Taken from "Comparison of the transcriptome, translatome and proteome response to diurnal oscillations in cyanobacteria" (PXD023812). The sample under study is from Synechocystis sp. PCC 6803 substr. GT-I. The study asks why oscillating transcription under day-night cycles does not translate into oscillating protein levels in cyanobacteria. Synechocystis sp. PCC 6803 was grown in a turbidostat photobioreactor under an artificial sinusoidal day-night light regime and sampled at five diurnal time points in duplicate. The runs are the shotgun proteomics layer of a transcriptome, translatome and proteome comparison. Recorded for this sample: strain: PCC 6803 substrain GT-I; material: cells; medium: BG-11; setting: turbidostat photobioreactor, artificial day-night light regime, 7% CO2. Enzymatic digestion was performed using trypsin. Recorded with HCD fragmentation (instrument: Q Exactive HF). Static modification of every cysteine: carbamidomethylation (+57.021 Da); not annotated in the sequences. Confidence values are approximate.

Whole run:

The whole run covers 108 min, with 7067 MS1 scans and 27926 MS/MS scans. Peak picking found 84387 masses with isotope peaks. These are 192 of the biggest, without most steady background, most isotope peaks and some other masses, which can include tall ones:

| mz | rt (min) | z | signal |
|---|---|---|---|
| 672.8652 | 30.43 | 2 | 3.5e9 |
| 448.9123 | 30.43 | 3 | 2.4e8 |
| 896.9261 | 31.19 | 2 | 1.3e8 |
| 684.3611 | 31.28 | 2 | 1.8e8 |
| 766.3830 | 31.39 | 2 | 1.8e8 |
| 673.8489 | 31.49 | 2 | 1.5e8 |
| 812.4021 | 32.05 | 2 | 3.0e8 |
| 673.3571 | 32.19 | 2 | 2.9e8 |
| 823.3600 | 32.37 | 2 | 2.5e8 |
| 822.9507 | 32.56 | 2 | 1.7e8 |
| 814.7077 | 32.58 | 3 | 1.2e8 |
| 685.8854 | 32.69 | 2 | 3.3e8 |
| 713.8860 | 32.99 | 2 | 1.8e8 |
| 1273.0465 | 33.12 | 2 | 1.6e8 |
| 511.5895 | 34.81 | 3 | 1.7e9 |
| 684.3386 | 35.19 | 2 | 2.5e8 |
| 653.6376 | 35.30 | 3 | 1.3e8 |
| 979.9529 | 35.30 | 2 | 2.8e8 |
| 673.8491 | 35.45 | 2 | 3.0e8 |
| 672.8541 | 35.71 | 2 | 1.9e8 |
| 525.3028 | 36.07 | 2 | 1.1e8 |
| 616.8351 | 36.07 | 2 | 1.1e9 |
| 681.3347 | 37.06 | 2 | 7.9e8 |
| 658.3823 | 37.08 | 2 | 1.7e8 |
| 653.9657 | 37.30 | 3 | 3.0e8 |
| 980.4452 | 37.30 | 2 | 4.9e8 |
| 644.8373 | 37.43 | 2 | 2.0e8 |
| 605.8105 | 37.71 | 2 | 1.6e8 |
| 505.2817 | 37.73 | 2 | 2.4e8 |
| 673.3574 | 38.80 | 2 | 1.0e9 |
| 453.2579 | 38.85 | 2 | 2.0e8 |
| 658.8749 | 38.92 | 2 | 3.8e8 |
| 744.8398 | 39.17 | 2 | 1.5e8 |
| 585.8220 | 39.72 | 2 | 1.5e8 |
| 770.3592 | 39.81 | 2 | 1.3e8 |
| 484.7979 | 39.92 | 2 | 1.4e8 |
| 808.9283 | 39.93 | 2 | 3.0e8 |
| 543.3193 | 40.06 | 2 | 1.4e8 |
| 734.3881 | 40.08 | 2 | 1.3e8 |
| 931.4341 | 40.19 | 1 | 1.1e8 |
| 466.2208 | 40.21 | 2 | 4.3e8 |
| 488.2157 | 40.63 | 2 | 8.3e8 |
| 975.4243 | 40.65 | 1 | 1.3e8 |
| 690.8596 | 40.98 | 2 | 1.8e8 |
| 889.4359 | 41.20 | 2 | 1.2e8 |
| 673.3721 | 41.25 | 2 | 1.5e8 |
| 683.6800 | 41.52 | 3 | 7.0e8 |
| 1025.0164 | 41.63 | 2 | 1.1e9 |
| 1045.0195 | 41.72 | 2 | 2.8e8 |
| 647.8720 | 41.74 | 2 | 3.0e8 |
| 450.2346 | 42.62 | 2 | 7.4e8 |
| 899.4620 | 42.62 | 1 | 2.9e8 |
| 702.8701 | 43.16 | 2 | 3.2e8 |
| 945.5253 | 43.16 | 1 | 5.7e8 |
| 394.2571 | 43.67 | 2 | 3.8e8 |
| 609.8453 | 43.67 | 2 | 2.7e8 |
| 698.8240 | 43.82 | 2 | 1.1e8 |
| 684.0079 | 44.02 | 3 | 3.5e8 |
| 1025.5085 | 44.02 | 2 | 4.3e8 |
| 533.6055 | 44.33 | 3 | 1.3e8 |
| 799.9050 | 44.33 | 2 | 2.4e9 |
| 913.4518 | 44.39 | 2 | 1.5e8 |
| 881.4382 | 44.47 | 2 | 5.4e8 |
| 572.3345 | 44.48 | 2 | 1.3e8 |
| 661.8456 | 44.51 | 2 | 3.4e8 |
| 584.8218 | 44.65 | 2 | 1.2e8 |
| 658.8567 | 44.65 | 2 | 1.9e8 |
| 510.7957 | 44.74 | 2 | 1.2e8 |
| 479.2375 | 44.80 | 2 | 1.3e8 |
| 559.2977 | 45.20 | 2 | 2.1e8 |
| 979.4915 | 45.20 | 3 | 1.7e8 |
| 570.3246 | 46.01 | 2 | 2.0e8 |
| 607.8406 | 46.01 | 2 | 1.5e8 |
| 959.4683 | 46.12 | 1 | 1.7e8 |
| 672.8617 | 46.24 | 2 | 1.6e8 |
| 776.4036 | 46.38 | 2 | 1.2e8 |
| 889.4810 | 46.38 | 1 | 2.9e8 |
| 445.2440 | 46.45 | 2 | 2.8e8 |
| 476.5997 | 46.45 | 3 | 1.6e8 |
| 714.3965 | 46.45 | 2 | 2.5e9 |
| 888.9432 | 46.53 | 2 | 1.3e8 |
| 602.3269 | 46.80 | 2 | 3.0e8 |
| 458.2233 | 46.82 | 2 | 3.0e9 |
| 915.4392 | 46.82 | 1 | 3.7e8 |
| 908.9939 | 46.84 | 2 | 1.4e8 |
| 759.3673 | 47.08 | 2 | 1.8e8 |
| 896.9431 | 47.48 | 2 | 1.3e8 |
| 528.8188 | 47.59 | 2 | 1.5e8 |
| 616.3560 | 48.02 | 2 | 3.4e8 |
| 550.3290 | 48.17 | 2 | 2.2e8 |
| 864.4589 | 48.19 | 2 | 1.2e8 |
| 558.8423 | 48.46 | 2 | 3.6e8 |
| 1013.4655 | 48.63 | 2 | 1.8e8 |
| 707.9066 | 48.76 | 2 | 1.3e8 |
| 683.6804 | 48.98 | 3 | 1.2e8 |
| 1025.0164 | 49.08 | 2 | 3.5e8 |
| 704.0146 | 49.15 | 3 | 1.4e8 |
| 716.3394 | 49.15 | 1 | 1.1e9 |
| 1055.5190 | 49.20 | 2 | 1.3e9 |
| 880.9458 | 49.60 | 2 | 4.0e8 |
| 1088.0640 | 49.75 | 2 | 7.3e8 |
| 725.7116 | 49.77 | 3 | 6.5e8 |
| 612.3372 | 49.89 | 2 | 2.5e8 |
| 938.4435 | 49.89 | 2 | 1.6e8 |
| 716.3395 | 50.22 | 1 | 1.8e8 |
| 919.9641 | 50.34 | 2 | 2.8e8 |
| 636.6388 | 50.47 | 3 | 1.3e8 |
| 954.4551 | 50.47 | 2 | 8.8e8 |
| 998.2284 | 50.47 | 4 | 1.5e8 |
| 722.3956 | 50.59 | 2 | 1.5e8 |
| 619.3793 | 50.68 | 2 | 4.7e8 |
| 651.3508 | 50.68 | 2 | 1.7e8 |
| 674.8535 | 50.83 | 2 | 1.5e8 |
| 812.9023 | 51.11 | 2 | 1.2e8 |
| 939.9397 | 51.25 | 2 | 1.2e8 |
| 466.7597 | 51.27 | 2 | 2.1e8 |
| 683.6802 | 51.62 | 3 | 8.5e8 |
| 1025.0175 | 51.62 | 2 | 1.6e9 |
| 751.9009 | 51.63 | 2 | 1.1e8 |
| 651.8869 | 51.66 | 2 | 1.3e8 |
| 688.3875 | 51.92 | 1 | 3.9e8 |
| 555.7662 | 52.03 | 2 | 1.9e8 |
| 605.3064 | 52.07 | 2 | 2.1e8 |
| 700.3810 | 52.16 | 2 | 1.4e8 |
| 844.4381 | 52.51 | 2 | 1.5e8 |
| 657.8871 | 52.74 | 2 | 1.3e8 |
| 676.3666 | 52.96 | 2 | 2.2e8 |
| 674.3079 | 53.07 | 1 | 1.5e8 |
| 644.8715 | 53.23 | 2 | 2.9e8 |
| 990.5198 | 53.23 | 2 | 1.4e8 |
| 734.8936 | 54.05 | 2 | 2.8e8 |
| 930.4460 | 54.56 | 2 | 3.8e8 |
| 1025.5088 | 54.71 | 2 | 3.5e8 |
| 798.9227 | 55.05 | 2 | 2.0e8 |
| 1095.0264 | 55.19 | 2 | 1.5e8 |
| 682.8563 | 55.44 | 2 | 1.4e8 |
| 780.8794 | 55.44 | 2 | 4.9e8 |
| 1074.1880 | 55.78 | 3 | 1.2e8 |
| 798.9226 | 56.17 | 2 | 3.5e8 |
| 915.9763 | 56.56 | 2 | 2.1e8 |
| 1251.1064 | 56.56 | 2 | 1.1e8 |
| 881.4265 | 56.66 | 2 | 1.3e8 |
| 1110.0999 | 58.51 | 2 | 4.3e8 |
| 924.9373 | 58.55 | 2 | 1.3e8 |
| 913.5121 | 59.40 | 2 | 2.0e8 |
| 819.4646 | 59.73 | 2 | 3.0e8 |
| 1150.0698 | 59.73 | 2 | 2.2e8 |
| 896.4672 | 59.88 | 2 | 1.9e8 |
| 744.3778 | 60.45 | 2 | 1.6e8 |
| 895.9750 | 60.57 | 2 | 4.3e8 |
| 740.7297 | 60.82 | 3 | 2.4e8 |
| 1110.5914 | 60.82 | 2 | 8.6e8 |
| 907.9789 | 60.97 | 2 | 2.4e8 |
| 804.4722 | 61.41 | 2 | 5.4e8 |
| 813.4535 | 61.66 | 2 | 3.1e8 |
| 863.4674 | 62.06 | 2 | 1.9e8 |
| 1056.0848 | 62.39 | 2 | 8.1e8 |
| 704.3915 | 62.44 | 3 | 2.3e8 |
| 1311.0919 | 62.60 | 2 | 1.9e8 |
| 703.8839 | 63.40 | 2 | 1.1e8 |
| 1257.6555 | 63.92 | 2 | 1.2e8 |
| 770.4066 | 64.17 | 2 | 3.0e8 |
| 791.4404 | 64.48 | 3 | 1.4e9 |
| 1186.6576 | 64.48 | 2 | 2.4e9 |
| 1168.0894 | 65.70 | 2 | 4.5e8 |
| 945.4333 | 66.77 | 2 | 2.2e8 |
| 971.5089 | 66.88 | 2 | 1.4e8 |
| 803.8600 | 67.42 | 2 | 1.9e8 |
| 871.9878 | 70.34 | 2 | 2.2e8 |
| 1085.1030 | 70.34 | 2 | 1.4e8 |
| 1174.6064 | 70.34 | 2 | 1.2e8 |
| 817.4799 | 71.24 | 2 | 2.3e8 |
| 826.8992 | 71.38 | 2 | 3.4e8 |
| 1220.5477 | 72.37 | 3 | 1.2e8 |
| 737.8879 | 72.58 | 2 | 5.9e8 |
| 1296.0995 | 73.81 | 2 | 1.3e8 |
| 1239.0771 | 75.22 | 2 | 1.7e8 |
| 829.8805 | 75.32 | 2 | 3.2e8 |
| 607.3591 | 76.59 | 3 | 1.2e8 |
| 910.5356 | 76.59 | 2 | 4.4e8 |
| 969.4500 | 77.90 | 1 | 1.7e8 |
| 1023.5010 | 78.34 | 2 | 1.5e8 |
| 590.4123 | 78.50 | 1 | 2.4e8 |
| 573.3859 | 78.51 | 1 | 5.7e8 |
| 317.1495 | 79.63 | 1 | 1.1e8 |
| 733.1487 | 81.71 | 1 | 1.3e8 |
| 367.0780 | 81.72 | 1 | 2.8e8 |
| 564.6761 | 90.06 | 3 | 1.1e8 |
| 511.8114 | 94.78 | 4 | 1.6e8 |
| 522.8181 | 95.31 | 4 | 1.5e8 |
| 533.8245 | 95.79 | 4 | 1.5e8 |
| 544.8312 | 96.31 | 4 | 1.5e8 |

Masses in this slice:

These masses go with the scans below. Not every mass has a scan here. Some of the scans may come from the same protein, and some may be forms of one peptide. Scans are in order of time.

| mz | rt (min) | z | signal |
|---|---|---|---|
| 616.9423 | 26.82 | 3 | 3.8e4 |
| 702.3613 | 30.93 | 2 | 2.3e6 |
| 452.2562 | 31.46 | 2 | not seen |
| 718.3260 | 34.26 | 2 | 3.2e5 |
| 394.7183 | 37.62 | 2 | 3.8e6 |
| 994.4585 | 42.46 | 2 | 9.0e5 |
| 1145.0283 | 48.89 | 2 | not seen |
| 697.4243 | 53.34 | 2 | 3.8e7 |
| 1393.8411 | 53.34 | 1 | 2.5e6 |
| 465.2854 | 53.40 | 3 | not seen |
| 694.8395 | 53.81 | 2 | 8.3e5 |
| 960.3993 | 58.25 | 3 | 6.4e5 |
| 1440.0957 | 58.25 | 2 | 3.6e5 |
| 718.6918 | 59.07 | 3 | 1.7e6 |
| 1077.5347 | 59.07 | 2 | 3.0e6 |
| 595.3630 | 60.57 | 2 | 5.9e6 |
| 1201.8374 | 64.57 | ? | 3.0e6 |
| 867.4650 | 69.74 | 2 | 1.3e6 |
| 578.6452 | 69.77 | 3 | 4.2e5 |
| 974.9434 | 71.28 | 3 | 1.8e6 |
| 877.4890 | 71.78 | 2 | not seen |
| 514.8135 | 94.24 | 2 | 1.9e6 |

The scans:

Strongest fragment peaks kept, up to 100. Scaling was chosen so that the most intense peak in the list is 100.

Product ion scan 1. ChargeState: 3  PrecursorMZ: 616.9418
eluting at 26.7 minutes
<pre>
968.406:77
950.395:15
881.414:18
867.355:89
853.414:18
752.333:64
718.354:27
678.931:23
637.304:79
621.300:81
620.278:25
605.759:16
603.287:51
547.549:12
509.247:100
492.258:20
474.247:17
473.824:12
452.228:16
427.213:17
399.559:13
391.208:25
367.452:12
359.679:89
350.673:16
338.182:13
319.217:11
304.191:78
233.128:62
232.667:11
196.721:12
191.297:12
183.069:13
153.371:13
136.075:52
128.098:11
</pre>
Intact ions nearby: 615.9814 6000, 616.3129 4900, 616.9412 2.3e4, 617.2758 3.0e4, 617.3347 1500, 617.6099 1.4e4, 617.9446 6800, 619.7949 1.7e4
Proposed peptides:
* [+26.0157]-LGGHTEPYTDDQGNYR - 0.85
* anything else - 0.15
Protein: Glycogen phosphorylase (glgP, P73511)
What each peak is: 136.075 -> immonium Y, 338.182 -> y2, 350.673 -> b7-H2O++, 359.679 -> b7++, 391.208 -> b4, 452.228 -> y3, 474.247 -> b5-H2O, 492.258 -> b5, 509.247 -> y4, 603.287 -> b6-H2O, 605.759 -> y10-H2O++, 620.278 -> y5-NH3, 621.300 -> b6, 637.304 -> y5, 718.354 -> b7, 752.333 -> y6, 853.414 -> a8, 867.355 -> y7, 881.414 -> b8, 950.395 -> y8-H2O, 968.406 -> y8

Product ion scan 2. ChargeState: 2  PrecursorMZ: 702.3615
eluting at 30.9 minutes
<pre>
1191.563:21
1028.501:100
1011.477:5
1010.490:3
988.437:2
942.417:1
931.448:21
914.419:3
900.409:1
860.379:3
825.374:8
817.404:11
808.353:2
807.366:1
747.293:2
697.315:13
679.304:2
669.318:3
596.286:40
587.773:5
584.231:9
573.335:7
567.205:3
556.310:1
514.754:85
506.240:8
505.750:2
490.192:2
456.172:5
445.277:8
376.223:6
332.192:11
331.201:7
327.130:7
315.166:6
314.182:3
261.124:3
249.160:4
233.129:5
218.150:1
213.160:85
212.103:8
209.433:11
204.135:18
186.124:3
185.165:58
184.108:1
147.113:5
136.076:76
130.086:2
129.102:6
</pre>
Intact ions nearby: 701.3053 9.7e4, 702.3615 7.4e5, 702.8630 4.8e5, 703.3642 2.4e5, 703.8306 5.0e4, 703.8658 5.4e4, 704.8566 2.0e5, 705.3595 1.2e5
Proposed peptides:
* VLYPNDEQIQGK - 0.99
Protein: Glycogen phosphorylase (glgP, P73511)
What each peak is: 129.102 -> y1-H2O, 130.086 -> y1-NH3, 136.076 -> immonium Y, 147.113 -> y1, 184.108 -> int(PN-CO), 185.165 -> a2, 186.124 -> y2-H2O, 204.135 -> y2, 212.103 -> int(PN), 213.160 -> b2, 233.129 -> int(YP-CO), 261.124 -> int(YP), 314.182 -> y3-H2O, 315.166 -> y3-NH3, 327.130 -> int(PND), 332.192 -> y3, 376.223 -> b3, 445.277 -> y4, 456.172 -> int(PNDE), 490.192 -> int(YPND), 505.750 -> y9-H2O++, 506.240 -> y9-NH3++, 514.754 -> y9++, 556.310 -> y5-NH3, 573.335 -> y5, 584.231 -> int(PNDEQ), 587.773 -> y10-NH3++, 596.286 -> y10++, 697.315 -> int(PNDEQI), 817.404 -> y7, 914.419 -> y8-NH3, 931.448 -> y8, 942.417 -> b8-NH3, 1010.490 -> y9-H2O, 1011.477 -> y9-NH3, 1028.501 -> y9, 1191.563 -> y10

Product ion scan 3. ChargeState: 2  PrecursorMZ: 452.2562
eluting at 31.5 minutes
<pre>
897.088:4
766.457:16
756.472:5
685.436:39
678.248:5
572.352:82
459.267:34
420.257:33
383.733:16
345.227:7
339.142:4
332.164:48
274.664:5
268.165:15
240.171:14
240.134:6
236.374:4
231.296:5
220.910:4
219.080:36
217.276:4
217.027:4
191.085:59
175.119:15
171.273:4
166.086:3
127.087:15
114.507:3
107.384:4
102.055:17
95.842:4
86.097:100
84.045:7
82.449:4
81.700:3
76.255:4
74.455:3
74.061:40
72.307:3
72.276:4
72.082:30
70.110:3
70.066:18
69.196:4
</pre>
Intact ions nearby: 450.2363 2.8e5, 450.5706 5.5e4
Proposed peptides:
* M[+15.9949]AILNVAR - 0.99
Protein: Glycogen phosphorylase (glgP, P73511)
What each peak is: 72.082 -> immonium V, 86.097 -> immonium L/I, 175.119 -> y1, 191.085 -> a2, 219.080 -> b2, 268.165 -> b3-CH4SO, 332.164 -> b3, 345.227 -> y3, 420.257 -> prec-CH4SO++, 459.267 -> y4, 572.352 -> y5, 685.436 -> y6, 756.472 -> y7

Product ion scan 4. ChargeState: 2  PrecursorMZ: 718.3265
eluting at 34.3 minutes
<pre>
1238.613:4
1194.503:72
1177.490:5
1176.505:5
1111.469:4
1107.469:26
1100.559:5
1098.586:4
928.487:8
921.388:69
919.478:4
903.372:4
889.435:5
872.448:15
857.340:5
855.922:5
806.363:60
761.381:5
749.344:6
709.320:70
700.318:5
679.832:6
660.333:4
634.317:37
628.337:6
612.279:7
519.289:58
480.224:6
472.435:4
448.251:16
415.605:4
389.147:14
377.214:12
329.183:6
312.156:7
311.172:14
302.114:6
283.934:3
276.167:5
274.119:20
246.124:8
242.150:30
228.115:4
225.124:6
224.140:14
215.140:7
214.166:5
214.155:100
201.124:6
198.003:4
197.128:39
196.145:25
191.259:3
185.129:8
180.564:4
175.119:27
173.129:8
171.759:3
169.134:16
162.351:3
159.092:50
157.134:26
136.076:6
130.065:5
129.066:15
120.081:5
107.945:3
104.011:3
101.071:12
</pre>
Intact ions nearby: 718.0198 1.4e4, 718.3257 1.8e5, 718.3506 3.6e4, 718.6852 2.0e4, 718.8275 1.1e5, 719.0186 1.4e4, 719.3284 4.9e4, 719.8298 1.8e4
Proposed peptides:
* QISWDGDN[+0.9840]AATTR - 0.99
Protein: Glutamyl-tRNA(Gln) amidotransferase subunit C (gatC, Q55450)
What each peak is: 101.071 -> a1, 159.092 -> immonium W, 173.129 -> int(IS-CO), 175.119 -> y1, 201.124 -> int(IS), 214.155 -> a2, 224.140 -> b2-H2O, 225.124 -> b2-NH3, 242.150 -> b2, 246.124 -> int(SW-CO), 274.119 -> int(SW), 276.167 -> y2, 302.114 -> int(WD), 311.172 -> b3-H2O, 312.156 -> b3-NH3, 329.183 -> b3, 377.214 -> y3, 389.147 -> int(SWD), 448.251 -> y4, 519.289 -> y5, 612.279 -> b5-H2O, 634.317 -> y6, 709.320 -> prec-H2O++, 749.344 -> y7, 806.363 -> y8, 903.372 -> y9-H2O, 921.388 -> y9, 1107.469 -> y10, 1194.503 -> y11

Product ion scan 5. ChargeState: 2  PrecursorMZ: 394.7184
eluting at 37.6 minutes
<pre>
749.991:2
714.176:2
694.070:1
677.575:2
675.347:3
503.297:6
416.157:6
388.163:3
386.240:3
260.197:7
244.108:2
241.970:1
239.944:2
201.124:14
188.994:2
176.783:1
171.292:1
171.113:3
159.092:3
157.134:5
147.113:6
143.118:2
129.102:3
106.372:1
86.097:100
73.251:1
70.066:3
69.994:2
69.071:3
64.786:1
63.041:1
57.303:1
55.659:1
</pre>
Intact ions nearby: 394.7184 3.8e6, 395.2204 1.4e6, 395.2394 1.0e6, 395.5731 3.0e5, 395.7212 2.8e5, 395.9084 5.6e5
Proposed peptides:
* IGDGWIK - 0.50
* IGDGWLK - 0.50
Protein: Glycogen phosphorylase (glgP, P73511)
What each peak is under the best match: 86.097 -> immonium L/I, 129.102 -> y1-H2O, 143.118 -> a2, 147.113 -> y1, 159.092 -> immonium W, 171.113 -> b2, 244.108 -> int(GW), 260.197 -> y2, 416.157 -> int(GDGW), 503.297 -> y4, 675.347 -> y6

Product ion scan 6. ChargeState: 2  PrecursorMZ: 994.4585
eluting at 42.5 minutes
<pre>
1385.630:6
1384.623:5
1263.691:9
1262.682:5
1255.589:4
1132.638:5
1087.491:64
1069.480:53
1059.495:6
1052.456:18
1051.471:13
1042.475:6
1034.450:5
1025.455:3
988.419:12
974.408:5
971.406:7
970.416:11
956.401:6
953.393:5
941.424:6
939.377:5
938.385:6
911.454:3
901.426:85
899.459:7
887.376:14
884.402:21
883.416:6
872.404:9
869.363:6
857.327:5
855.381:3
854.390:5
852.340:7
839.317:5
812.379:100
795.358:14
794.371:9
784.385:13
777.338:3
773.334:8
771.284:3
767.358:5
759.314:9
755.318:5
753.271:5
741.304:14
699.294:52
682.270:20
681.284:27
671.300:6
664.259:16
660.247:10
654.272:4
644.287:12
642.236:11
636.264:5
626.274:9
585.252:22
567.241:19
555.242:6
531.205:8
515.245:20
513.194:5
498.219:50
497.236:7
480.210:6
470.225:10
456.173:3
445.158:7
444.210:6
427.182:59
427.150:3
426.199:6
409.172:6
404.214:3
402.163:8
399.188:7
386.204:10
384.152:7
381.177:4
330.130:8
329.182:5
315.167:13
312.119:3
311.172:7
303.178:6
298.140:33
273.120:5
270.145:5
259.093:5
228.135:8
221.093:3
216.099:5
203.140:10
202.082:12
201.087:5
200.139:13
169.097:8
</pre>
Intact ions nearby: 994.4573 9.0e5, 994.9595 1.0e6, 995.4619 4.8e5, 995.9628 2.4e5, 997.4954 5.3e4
Proposed peptides:
* LSQN[+0.9840]AEENTVPAEEASNIA - 0.98
Protein: 1,4-alpha-glucan branching enzyme GlgB (glgB, P52981)
What each peak is: 169.097 -> int(PA), 200.139 -> int(NI-CO), 201.087 -> int(AE), 202.082 -> int(SN), 203.140 -> y2, 216.099 -> int(SQ), 228.135 -> int(NI), 259.093 -> int(EE), 273.120 -> int(ASN), 298.140 -> int(PAE), 311.172 -> b3-H2O, 312.119 -> int(AEE-H2O), 315.167 -> int(NTV), 329.182 -> b3, 330.130 -> int(AEE), 386.204 -> y4-H2O, 402.163 -> int(SQN[+0.9840]A), 404.214 -> y4, 426.199 -> b4-H2O, 427.182 -> b4-NH3, 444.210 -> b4, 445.158 -> int(N[+0.9840]AEE), 497.236 -> b5-H2O, 498.219 -> b5-NH3, 515.245 -> b5, 585.252 -> int(PAEEAS), 626.274 -> b6-H2O, 644.287 -> b6, 755.318 -> b7-H2O, 773.334 -> b7, 869.363 -> b8-H2O, 883.416 -> y9-H2O, 884.402 -> y9-NH3, 887.376 -> b8, 901.426 -> y9, 970.416 -> b9-H2O, 988.419 -> b9, 1059.495 -> a10, 1069.480 -> b10-H2O, 1087.491 -> b10, 1255.589 -> b12, 1384.623 -> b13, 1385.630 -> b13 M+1

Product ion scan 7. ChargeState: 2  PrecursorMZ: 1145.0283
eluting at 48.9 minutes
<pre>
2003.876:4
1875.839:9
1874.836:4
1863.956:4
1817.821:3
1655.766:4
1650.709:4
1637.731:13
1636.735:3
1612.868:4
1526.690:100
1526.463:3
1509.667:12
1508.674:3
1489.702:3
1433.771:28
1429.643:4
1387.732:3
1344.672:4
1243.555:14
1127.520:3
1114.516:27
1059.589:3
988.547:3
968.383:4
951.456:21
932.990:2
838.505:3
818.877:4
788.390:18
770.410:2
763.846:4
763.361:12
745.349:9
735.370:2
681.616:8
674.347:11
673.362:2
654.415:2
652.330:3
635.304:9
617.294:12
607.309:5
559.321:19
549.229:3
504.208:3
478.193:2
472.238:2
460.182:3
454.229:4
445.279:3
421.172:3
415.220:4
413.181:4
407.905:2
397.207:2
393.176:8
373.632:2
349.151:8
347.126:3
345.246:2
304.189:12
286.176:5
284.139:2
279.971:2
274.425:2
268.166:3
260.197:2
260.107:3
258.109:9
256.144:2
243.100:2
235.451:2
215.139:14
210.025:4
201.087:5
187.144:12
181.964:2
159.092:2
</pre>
Proposed peptides:
* TLAEGYQPWEYYNN[+0.9840]NANLK - 0.85
* TLAEGYQPWEYYN[+0.9840]NNANLK - 0.10
Protein: Glycogen phosphorylase (glgP, P73511)
What each peak is under the best match: 159.092 -> immonium W, 187.144 -> a2, 201.087 -> int(AE), 215.139 -> b2, 256.144 -> int(PW-CO), 258.109 -> int(AEG), 260.197 -> y2, 268.166 -> b3-H2O, 284.139 -> int(PW), 286.176 -> b3, 349.151 -> int(GYQ), 397.207 -> b4-H2O, 413.181 -> int(PWE), 415.220 -> b4, 421.172 -> int(AEGY), 445.279 -> y4, 454.229 -> b5-H2O, 472.238 -> b5, 478.193 -> int(EGYQ), 559.321 -> y5, 607.309 -> a6, 617.294 -> b6-H2O, 635.304 -> b6, 674.347 -> y6, 735.370 -> a7, 745.349 -> b7-H2O, 763.361 -> b7, 763.846 -> y12++, 788.390 -> y7, 818.877 -> y13-H2O++, 951.456 -> y8, 1114.516 -> y9, 1243.555 -> y10, 1429.643 -> y11, 1508.674 -> y12-H2O, 1509.667 -> y12-NH3, 1526.690 -> y12, 1636.735 -> y13-H2O, 1637.731 -> y13-NH3, 1817.821 -> y14, 1874.836 -> y15, 1875.839 -> y15 M+1, 2003.876 -> y16

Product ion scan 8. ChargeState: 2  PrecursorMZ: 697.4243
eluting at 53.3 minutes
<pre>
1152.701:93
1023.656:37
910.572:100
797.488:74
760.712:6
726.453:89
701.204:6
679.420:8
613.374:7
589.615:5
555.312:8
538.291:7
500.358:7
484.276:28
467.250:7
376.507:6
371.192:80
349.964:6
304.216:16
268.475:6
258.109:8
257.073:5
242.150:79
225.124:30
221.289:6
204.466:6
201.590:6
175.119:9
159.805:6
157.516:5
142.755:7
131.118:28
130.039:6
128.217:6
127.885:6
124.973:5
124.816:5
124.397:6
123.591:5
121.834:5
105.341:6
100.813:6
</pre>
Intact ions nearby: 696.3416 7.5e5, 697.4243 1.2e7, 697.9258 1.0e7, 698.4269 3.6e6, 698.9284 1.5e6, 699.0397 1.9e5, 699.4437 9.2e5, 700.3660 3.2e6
Proposed peptides:
* LQEILAPEIIVR - 0.99
Protein: DNA-directed RNA polymerase subunit gamma (rpoC1, P74177)
What each peak is: 175.119 -> y1, 225.124 -> b2-NH3, 242.150 -> b2, 258.109 -> int(QE), 371.192 -> b3, 467.250 -> b4-NH3, 484.276 -> b4, 500.358 -> y4, 726.453 -> y6, 797.488 -> y7, 910.572 -> y8, 1023.656 -> y9, 1152.701 -> y10

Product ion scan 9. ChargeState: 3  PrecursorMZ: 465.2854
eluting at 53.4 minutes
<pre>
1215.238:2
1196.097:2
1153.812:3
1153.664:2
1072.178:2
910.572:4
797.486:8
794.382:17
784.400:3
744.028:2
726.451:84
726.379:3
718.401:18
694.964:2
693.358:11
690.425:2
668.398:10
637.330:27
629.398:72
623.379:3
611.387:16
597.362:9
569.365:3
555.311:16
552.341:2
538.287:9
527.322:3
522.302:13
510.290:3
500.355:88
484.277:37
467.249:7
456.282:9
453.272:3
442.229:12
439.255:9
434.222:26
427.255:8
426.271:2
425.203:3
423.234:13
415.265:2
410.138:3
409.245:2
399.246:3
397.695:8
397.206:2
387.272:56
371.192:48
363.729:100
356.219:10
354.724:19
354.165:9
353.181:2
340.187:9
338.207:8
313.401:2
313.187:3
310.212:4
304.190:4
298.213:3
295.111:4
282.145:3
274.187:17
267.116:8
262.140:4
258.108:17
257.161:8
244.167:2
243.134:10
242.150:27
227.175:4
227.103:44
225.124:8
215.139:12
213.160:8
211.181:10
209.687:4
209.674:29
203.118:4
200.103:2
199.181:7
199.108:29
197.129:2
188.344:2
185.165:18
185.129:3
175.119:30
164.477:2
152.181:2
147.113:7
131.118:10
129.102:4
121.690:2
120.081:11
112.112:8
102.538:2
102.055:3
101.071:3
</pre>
The same neutral mass as scan 8, in a different charge state and at about the same time. Recurring here: that scan's b2, b3, b4, y1, y4, y6, y7 and y8.
Proposed peptides:
* LQEILAPEIIVR - 0.99
Protein: DNA-directed RNA polymerase subunit gamma (rpoC1, P74177)
What each peak is: 101.071 -> immonium Q, 102.055 -> immonium E, 175.119 -> y1, 185.129 -> int(LA), 185.165 -> int(IV-CO), 199.108 -> int(PE-CO), 199.181 -> int(IL-CO), 213.160 -> int(IV), 215.139 -> int(EI-CO), 225.124 -> b2-NH3, 227.103 -> int(PE), 227.175 -> int(IL), 242.150 -> b2, 243.134 -> int(EI), 257.161 -> y2-NH3, 258.108 -> int(QE), 274.187 -> y2, 298.213 -> int(ILA), 338.207 -> int(EIL-H2O), 340.187 -> int(PEI), 353.181 -> b3-H2O, 354.165 -> b3-NH3, 354.724 -> y6-H2O++, 356.219 -> int(EIL), 363.729 -> y6++, 371.192 -> b3, 387.272 -> y3, 399.246 -> y7++, 427.255 -> int(EILA), 453.272 -> int(PEII), 456.282 -> a4, 467.249 -> b4-NH3, 484.277 -> b4, 500.355 -> y4, 552.341 -> int(PEIIV), 569.365 -> a5, 597.362 -> b5, 611.387 -> y5-H2O, 629.398 -> y5, 668.398 -> b6, 726.451 -> y6, 797.486 -> y7, 910.572 -> y8

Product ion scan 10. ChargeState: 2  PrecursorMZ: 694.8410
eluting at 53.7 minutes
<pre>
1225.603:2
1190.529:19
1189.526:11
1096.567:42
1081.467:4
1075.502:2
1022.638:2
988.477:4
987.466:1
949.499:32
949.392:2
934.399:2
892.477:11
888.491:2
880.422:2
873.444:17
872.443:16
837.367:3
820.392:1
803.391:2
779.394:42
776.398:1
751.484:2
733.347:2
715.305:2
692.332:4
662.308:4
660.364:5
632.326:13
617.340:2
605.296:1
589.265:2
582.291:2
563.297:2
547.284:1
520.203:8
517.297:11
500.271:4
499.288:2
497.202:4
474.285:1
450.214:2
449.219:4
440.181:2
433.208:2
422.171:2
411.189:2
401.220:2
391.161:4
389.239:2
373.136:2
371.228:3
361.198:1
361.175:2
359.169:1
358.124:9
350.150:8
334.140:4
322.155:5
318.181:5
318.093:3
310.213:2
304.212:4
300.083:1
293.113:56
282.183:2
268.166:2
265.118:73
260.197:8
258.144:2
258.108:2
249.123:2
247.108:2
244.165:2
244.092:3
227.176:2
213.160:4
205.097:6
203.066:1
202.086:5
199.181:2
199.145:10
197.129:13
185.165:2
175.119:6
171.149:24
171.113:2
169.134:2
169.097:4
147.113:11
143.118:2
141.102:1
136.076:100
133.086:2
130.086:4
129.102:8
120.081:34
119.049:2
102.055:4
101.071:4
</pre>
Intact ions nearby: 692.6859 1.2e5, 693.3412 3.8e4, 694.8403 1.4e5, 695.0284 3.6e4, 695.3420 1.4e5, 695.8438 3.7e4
Proposed peptides:
* YEFGIFDQEIK - 0.99
Protein: Glycogen phosphorylase (glgP, P73511)
What each peak is: 101.071 -> immonium Q, 102.055 -> immonium E, 120.081 -> immonium F, 129.102 -> y1-H2O, 130.086 -> y1-NH3, 136.076 -> immonium Y, 143.118 -> int(GI-CO), 147.113 -> y1, 171.113 -> int(GI), 205.097 -> int(FG), 244.092 -> int(DQ), 258.108 -> int(QE), 260.197 -> y2, 265.118 -> a2, 293.113 -> b2, 318.181 -> int(FGI), 334.140 -> int(EFG), 371.228 -> y3-H2O, 373.136 -> int(DQE), 389.239 -> y3, 391.161 -> int(FDQ), 422.171 -> b3-H2O, 433.208 -> int(GIFD), 440.181 -> b3, 497.202 -> b4, 499.288 -> y4-H2O, 500.271 -> y4-NH3, 517.297 -> y4, 520.203 -> int(FDQE), 632.326 -> y5, 779.394 -> y6, 892.477 -> y7, 949.499 -> y8, 1096.567 -> y9, 1225.603 -> y10

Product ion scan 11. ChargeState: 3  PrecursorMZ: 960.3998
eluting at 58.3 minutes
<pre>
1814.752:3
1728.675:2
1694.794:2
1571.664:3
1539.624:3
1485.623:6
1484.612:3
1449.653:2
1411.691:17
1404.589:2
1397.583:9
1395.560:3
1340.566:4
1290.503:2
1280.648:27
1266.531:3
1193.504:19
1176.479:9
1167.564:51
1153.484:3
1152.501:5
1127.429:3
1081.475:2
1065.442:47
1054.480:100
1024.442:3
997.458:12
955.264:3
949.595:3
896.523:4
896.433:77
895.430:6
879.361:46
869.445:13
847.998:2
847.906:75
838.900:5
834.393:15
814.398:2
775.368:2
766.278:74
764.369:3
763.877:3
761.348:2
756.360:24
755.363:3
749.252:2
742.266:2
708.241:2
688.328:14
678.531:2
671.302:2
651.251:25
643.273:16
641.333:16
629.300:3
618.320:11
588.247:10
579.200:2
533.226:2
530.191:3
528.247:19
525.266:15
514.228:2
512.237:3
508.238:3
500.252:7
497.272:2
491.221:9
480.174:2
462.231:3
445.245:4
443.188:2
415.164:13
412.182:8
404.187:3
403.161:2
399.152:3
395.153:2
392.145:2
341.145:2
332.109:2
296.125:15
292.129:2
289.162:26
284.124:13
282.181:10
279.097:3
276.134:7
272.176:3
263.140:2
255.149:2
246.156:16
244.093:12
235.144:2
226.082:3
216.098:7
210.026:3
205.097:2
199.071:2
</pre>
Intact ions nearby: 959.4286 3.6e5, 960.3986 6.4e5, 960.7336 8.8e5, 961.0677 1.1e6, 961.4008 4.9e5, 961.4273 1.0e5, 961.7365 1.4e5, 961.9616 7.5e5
Proposed peptides:
* NEPALYSNDFDESGFQWIDCSDNR - 0.99
Protein: 1,4-alpha-glucan branching enzyme GlgB (glgB, P52981)
What each peak is: 216.098 -> a2, 226.082 -> b2-H2O, 244.093 -> b2, 282.181 -> int(PAL), 289.162 -> y2, 292.129 -> int(SGF), 332.109 -> int(DES), 341.145 -> b3, 392.145 -> int(FDE), 395.153 -> b4-NH3, 404.187 -> y3, 412.182 -> b4, 445.245 -> int(PALY), 480.174 -> int(YSND), 491.221 -> y4, 497.272 -> a5, 508.238 -> b5-NH3, 525.266 -> b5, 533.226 -> y8++, 588.247 -> y9-H2O++, 651.251 -> y5, 671.302 -> b6-NH3, 688.328 -> b6, 749.252 -> y6-NH3, 766.278 -> y6, 775.368 -> b7, 879.361 -> y7, 1065.442 -> y8, 1176.479 -> y9-NH3, 1193.504 -> y9, 1266.531 -> b11, 1340.566 -> y10, 1395.560 -> b12, 1397.583 -> y11, 1484.612 -> y12, 1485.623 -> y12 M+1, 1539.624 -> b14, 1728.675 -> y14, 1814.752 -> b16

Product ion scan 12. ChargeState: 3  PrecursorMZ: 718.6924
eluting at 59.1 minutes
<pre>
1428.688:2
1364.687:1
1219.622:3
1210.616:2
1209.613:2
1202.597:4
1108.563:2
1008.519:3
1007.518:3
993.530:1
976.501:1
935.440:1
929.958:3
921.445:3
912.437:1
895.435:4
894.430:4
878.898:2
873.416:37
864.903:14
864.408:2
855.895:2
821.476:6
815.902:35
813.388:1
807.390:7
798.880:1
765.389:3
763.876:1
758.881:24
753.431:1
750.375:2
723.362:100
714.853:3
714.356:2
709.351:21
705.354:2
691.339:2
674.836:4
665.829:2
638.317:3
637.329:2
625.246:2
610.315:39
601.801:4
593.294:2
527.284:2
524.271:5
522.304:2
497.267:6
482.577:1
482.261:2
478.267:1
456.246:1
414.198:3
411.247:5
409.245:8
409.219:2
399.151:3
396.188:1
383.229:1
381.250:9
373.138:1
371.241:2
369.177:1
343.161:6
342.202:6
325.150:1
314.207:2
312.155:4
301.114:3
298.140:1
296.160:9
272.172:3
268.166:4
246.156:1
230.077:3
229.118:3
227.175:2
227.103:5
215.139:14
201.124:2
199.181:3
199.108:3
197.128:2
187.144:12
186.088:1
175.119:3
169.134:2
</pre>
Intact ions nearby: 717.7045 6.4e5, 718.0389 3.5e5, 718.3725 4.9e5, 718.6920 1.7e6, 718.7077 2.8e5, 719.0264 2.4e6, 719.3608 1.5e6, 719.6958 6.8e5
Proposed peptides:
* [-17.0265]-QALLDNAPEPEGDFFRVPR - 0.99
Protein: Glutamyl-tRNA(Gln) amidotransferase subunit C (gatC, Q55450)
What each peak is: 169.134 -> int(VP-CO), 175.119 -> y1, 186.088 -> int(NA), 197.128 -> int(VP), 199.108 -> int(PE-CO), 199.181 -> int(LL-CO), 201.124 -> int(LD-CO), 227.103 -> int(PE), 227.175 -> int(LL), 229.118 -> int(LD), 230.077 -> int(DN), 268.166 -> a3, 272.172 -> y2, 296.160 -> b3, 298.140 -> int(APE), 301.114 -> int(DNA), 342.202 -> int(LLD), 343.161 -> int(LDN), 371.241 -> y3, 381.250 -> a4, 399.151 -> int(PEGD), 409.245 -> b4, 411.247 -> y6++, 414.198 -> int(LDNA), 456.246 -> int(LLDN), 497.267 -> y8++, 524.271 -> b5, 601.801 -> y10-NH3++, 610.315 -> y10++, 625.246 -> int(PEPEGD), 638.317 -> b6, 665.829 -> y11-H2O++, 674.836 -> y11++, 691.339 -> b7-H2O, 709.351 -> b7, 714.356 -> y12-H2O++, 714.853 -> y12-NH3++, 723.362 -> y12++, 750.375 -> y13-NH3++, 758.881 -> y13++, 807.390 -> y14-NH3++, 815.902 -> y14++, 821.476 -> y6, 864.408 -> y15-H2O++, 864.903 -> y15-NH3++, 873.416 -> y15++, 921.445 -> y16-NH3++, 929.958 -> y16++, 935.440 -> b9, 976.501 -> y8-NH3, 993.530 -> y8, 1202.597 -> y10-NH3, 1219.622 -> y10, 1428.688 -> y12-NH3

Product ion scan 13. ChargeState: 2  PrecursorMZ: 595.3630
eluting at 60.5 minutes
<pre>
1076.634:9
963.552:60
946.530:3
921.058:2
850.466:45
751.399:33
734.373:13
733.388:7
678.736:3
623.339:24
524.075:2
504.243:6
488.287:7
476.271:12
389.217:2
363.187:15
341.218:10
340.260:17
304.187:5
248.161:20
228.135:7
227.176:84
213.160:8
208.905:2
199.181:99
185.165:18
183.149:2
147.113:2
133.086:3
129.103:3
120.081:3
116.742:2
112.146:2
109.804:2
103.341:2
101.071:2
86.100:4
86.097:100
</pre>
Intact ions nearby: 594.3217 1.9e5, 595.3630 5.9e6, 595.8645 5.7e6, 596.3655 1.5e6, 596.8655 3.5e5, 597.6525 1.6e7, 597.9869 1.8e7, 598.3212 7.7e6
Proposed peptides:
* LLLVQFLDTK - 0.99
Protein: Carboxysome shell vertex protein CcmL (ccmL, P72759)
What each peak is: 86.097 -> immonium L/I, 101.071 -> immonium Q, 120.081 -> immonium F, 129.103 -> y1-H2O, 147.113 -> y1, 185.165 -> int(LV-CO), 199.181 -> a2, 213.160 -> int(LV), 227.176 -> b2, 228.135 -> int(VQ), 248.161 -> y2, 340.260 -> b3, 341.218 -> int(LVQ), 363.187 -> y3, 389.217 -> int(QFL), 476.271 -> y4, 488.287 -> int(LVQF), 504.243 -> int(QFLD), 623.339 -> y5, 733.388 -> y6-H2O, 734.373 -> y6-NH3, 751.399 -> y6, 850.466 -> y7, 946.530 -> y8-NH3, 963.552 -> y8, 1076.634 -> y9

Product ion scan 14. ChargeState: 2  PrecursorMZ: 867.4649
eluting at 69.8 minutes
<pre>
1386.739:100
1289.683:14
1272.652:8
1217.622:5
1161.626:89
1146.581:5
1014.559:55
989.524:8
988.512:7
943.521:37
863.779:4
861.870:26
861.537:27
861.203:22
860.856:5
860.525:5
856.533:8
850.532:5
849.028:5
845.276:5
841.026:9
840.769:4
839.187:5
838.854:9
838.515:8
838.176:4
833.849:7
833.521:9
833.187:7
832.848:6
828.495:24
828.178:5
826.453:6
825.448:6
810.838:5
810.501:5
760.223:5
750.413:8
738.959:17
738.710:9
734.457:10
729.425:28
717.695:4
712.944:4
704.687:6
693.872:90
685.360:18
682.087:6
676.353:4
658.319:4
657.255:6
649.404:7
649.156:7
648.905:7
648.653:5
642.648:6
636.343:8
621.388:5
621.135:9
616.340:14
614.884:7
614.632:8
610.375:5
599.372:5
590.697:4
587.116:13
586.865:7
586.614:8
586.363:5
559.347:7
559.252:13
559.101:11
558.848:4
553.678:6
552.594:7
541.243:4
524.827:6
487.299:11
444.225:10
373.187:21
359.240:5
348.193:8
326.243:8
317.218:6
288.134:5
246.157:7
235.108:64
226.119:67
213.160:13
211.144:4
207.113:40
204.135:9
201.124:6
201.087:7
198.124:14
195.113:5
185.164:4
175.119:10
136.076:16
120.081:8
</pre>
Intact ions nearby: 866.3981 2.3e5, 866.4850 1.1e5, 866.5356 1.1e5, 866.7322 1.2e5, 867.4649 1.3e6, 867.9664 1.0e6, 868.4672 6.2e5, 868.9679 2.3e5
Proposed peptides:
* AYLPQFADVLEQLAR - 0.99
Protein: Glutathione hydrolase proenzyme (ggt, P74181)
What each peak is: 120.081 -> immonium F, 136.076 -> immonium Y, 175.119 -> y1, 185.164 -> int(VL-CO), 198.124 -> int(PQ-CO), 207.113 -> a2, 211.144 -> int(LP), 213.160 -> int(VL), 226.119 -> int(PQ), 235.108 -> b2, 246.157 -> y2, 348.193 -> b3, 359.240 -> y3, 373.187 -> int(PQF), 444.225 -> int(PQFA), 487.299 -> y4, 559.252 -> int(PQFAD), 616.340 -> y5, 636.343 -> y11-H2O++, 658.319 -> int(PQFADV), 685.360 -> y12-NH3++, 693.872 -> y12++, 729.425 -> y6, 750.413 -> y13++, 828.495 -> y7, 943.521 -> y8, 1014.559 -> y9, 1161.626 -> y10, 1272.652 -> y11-NH3, 1289.683 -> y11, 1386.739 -> y12

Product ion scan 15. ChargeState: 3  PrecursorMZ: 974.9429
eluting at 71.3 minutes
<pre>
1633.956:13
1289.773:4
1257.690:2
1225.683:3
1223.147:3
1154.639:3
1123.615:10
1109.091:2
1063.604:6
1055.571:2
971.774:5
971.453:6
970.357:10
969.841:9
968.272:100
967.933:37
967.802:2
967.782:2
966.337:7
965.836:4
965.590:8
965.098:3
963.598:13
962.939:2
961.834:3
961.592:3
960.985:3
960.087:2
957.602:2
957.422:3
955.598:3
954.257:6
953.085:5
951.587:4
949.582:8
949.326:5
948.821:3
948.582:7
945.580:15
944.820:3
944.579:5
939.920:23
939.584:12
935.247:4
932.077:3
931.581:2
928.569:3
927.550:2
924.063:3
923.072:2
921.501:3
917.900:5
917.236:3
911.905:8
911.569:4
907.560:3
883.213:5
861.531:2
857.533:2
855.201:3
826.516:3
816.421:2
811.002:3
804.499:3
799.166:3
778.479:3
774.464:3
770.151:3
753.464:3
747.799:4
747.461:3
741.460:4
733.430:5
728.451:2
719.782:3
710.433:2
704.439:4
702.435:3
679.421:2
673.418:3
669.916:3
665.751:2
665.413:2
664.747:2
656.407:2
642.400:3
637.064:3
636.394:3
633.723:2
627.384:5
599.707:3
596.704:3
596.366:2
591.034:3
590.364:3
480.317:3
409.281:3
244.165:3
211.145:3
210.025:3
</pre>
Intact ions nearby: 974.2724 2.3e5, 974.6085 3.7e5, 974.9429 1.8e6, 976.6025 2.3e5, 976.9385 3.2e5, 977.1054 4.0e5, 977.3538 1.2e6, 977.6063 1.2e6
Proposed peptides: unassigned

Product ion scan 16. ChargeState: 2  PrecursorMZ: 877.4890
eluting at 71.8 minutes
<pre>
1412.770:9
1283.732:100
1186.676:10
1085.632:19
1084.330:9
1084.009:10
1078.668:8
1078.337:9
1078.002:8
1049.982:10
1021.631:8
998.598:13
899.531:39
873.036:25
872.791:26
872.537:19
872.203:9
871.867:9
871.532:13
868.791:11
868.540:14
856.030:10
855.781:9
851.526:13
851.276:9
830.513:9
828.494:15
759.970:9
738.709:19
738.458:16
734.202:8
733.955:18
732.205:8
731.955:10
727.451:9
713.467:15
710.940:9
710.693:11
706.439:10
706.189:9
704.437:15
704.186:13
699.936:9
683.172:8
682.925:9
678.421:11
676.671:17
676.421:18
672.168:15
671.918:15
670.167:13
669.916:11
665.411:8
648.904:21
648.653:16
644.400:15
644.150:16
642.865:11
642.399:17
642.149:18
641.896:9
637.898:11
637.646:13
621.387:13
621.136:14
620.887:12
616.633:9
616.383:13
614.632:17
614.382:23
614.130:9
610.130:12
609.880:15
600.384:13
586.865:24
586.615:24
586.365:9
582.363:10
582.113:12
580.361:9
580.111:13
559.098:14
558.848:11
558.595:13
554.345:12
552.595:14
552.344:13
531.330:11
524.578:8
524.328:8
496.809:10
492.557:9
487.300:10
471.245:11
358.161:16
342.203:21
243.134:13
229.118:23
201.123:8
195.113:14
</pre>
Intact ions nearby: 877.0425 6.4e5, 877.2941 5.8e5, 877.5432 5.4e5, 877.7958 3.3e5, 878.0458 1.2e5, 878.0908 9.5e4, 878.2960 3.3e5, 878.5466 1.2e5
Proposed peptides:
* LDLEPTSVADILAQLR - 0.99
Protein: Glutathione hydrolase proenzyme (ggt, P74181)
What each peak is: 201.123 -> a2, 229.118 -> b2, 342.203 -> b3, 358.161 -> int(DLE), 471.245 -> b4, 487.300 -> y4, 600.384 -> y5, 713.467 -> y6, 828.494 -> y7, 899.531 -> y8, 998.598 -> y9, 1085.632 -> y10, 1186.676 -> y11, 1283.732 -> y12, 1412.770 -> y13

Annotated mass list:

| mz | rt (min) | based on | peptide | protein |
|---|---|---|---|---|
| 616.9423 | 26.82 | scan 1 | [+26.0157]-LGGHTEPYTDDQGNYR | glgP |
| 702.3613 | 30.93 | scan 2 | VLYPNDEQIQGK | glgP |
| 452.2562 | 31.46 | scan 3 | M[+15.9949]AILNVAR | glgP |
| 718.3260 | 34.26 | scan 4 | QISWDGDN[+0.9840]AATTR | gatC |
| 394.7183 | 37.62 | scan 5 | IGDGWIK (I or L uncertain) | glgP |
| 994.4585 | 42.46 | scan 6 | LSQN[+0.9840]AEENTVPAEEASNIA | glgB |
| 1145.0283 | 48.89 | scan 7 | TLAEGYQPWEYYNN[+0.9840]NANLK (site uncertain) | glgP |
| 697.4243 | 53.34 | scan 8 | LQEILAPEIIVR | rpoC1 |
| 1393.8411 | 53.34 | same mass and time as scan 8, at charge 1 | LQEILAPEIIVR | rpoC1 |
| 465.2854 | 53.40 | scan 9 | LQEILAPEIIVR | rpoC1 |
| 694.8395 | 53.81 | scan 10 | YEFGIFDQEIK | glgP |
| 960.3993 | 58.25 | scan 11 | NEPALYSNDFDESGFQWIDCSDNR | glgB |
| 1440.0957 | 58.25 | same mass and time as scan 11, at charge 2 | NEPALYSNDFDESGFQWIDCSDNR | glgB |
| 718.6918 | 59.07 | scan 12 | [-17.0265]-QALLDNAPEPEGDFFRVPR | gatC |
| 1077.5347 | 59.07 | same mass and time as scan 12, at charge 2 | [-17.0265]-QALLDNAPEPEGDFFRVPR | gatC |
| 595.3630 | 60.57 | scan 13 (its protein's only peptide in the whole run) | LLLVQFLDTK | ccmL (rests on one peptide) |
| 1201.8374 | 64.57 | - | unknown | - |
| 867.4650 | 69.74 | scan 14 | AYLPQFADVLEQLAR | ggt |
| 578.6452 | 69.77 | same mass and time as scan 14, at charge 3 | AYLPQFADVLEQLAR | ggt |
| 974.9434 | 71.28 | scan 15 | unknown | - |
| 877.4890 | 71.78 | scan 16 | LDLEPTSVADILAQLR | ggt |
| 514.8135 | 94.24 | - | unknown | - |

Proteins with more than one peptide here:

- Scans 1, 2, 3, 5, 7 and 10: 6 peptides of Glycogen phosphorylase (glgP, P73511). These scans cover residues 163-173, 204-219, 285-296, 506-512, 720-738 and 799-806 of its 849 residues.
- Scans 4 and 12: 2 peptides of Glutamyl-tRNA(Gln) amidotransferase subunit C (gatC, Q55450). These scans cover residues 66-97 of its 104 residues.
- Scans 6 and 11: 2 peptides of 1,4-alpha-glucan branching enzyme GlgB (glgB, P52981). These scans cover residues 638-661 and 752-770 of its 770 residues.
- Scans 14 and 16: 2 peptides of Glutathione hydrolase proenzyme (ggt, P74181). These scans cover residues 184-198 and 455-470 of its 518 residues.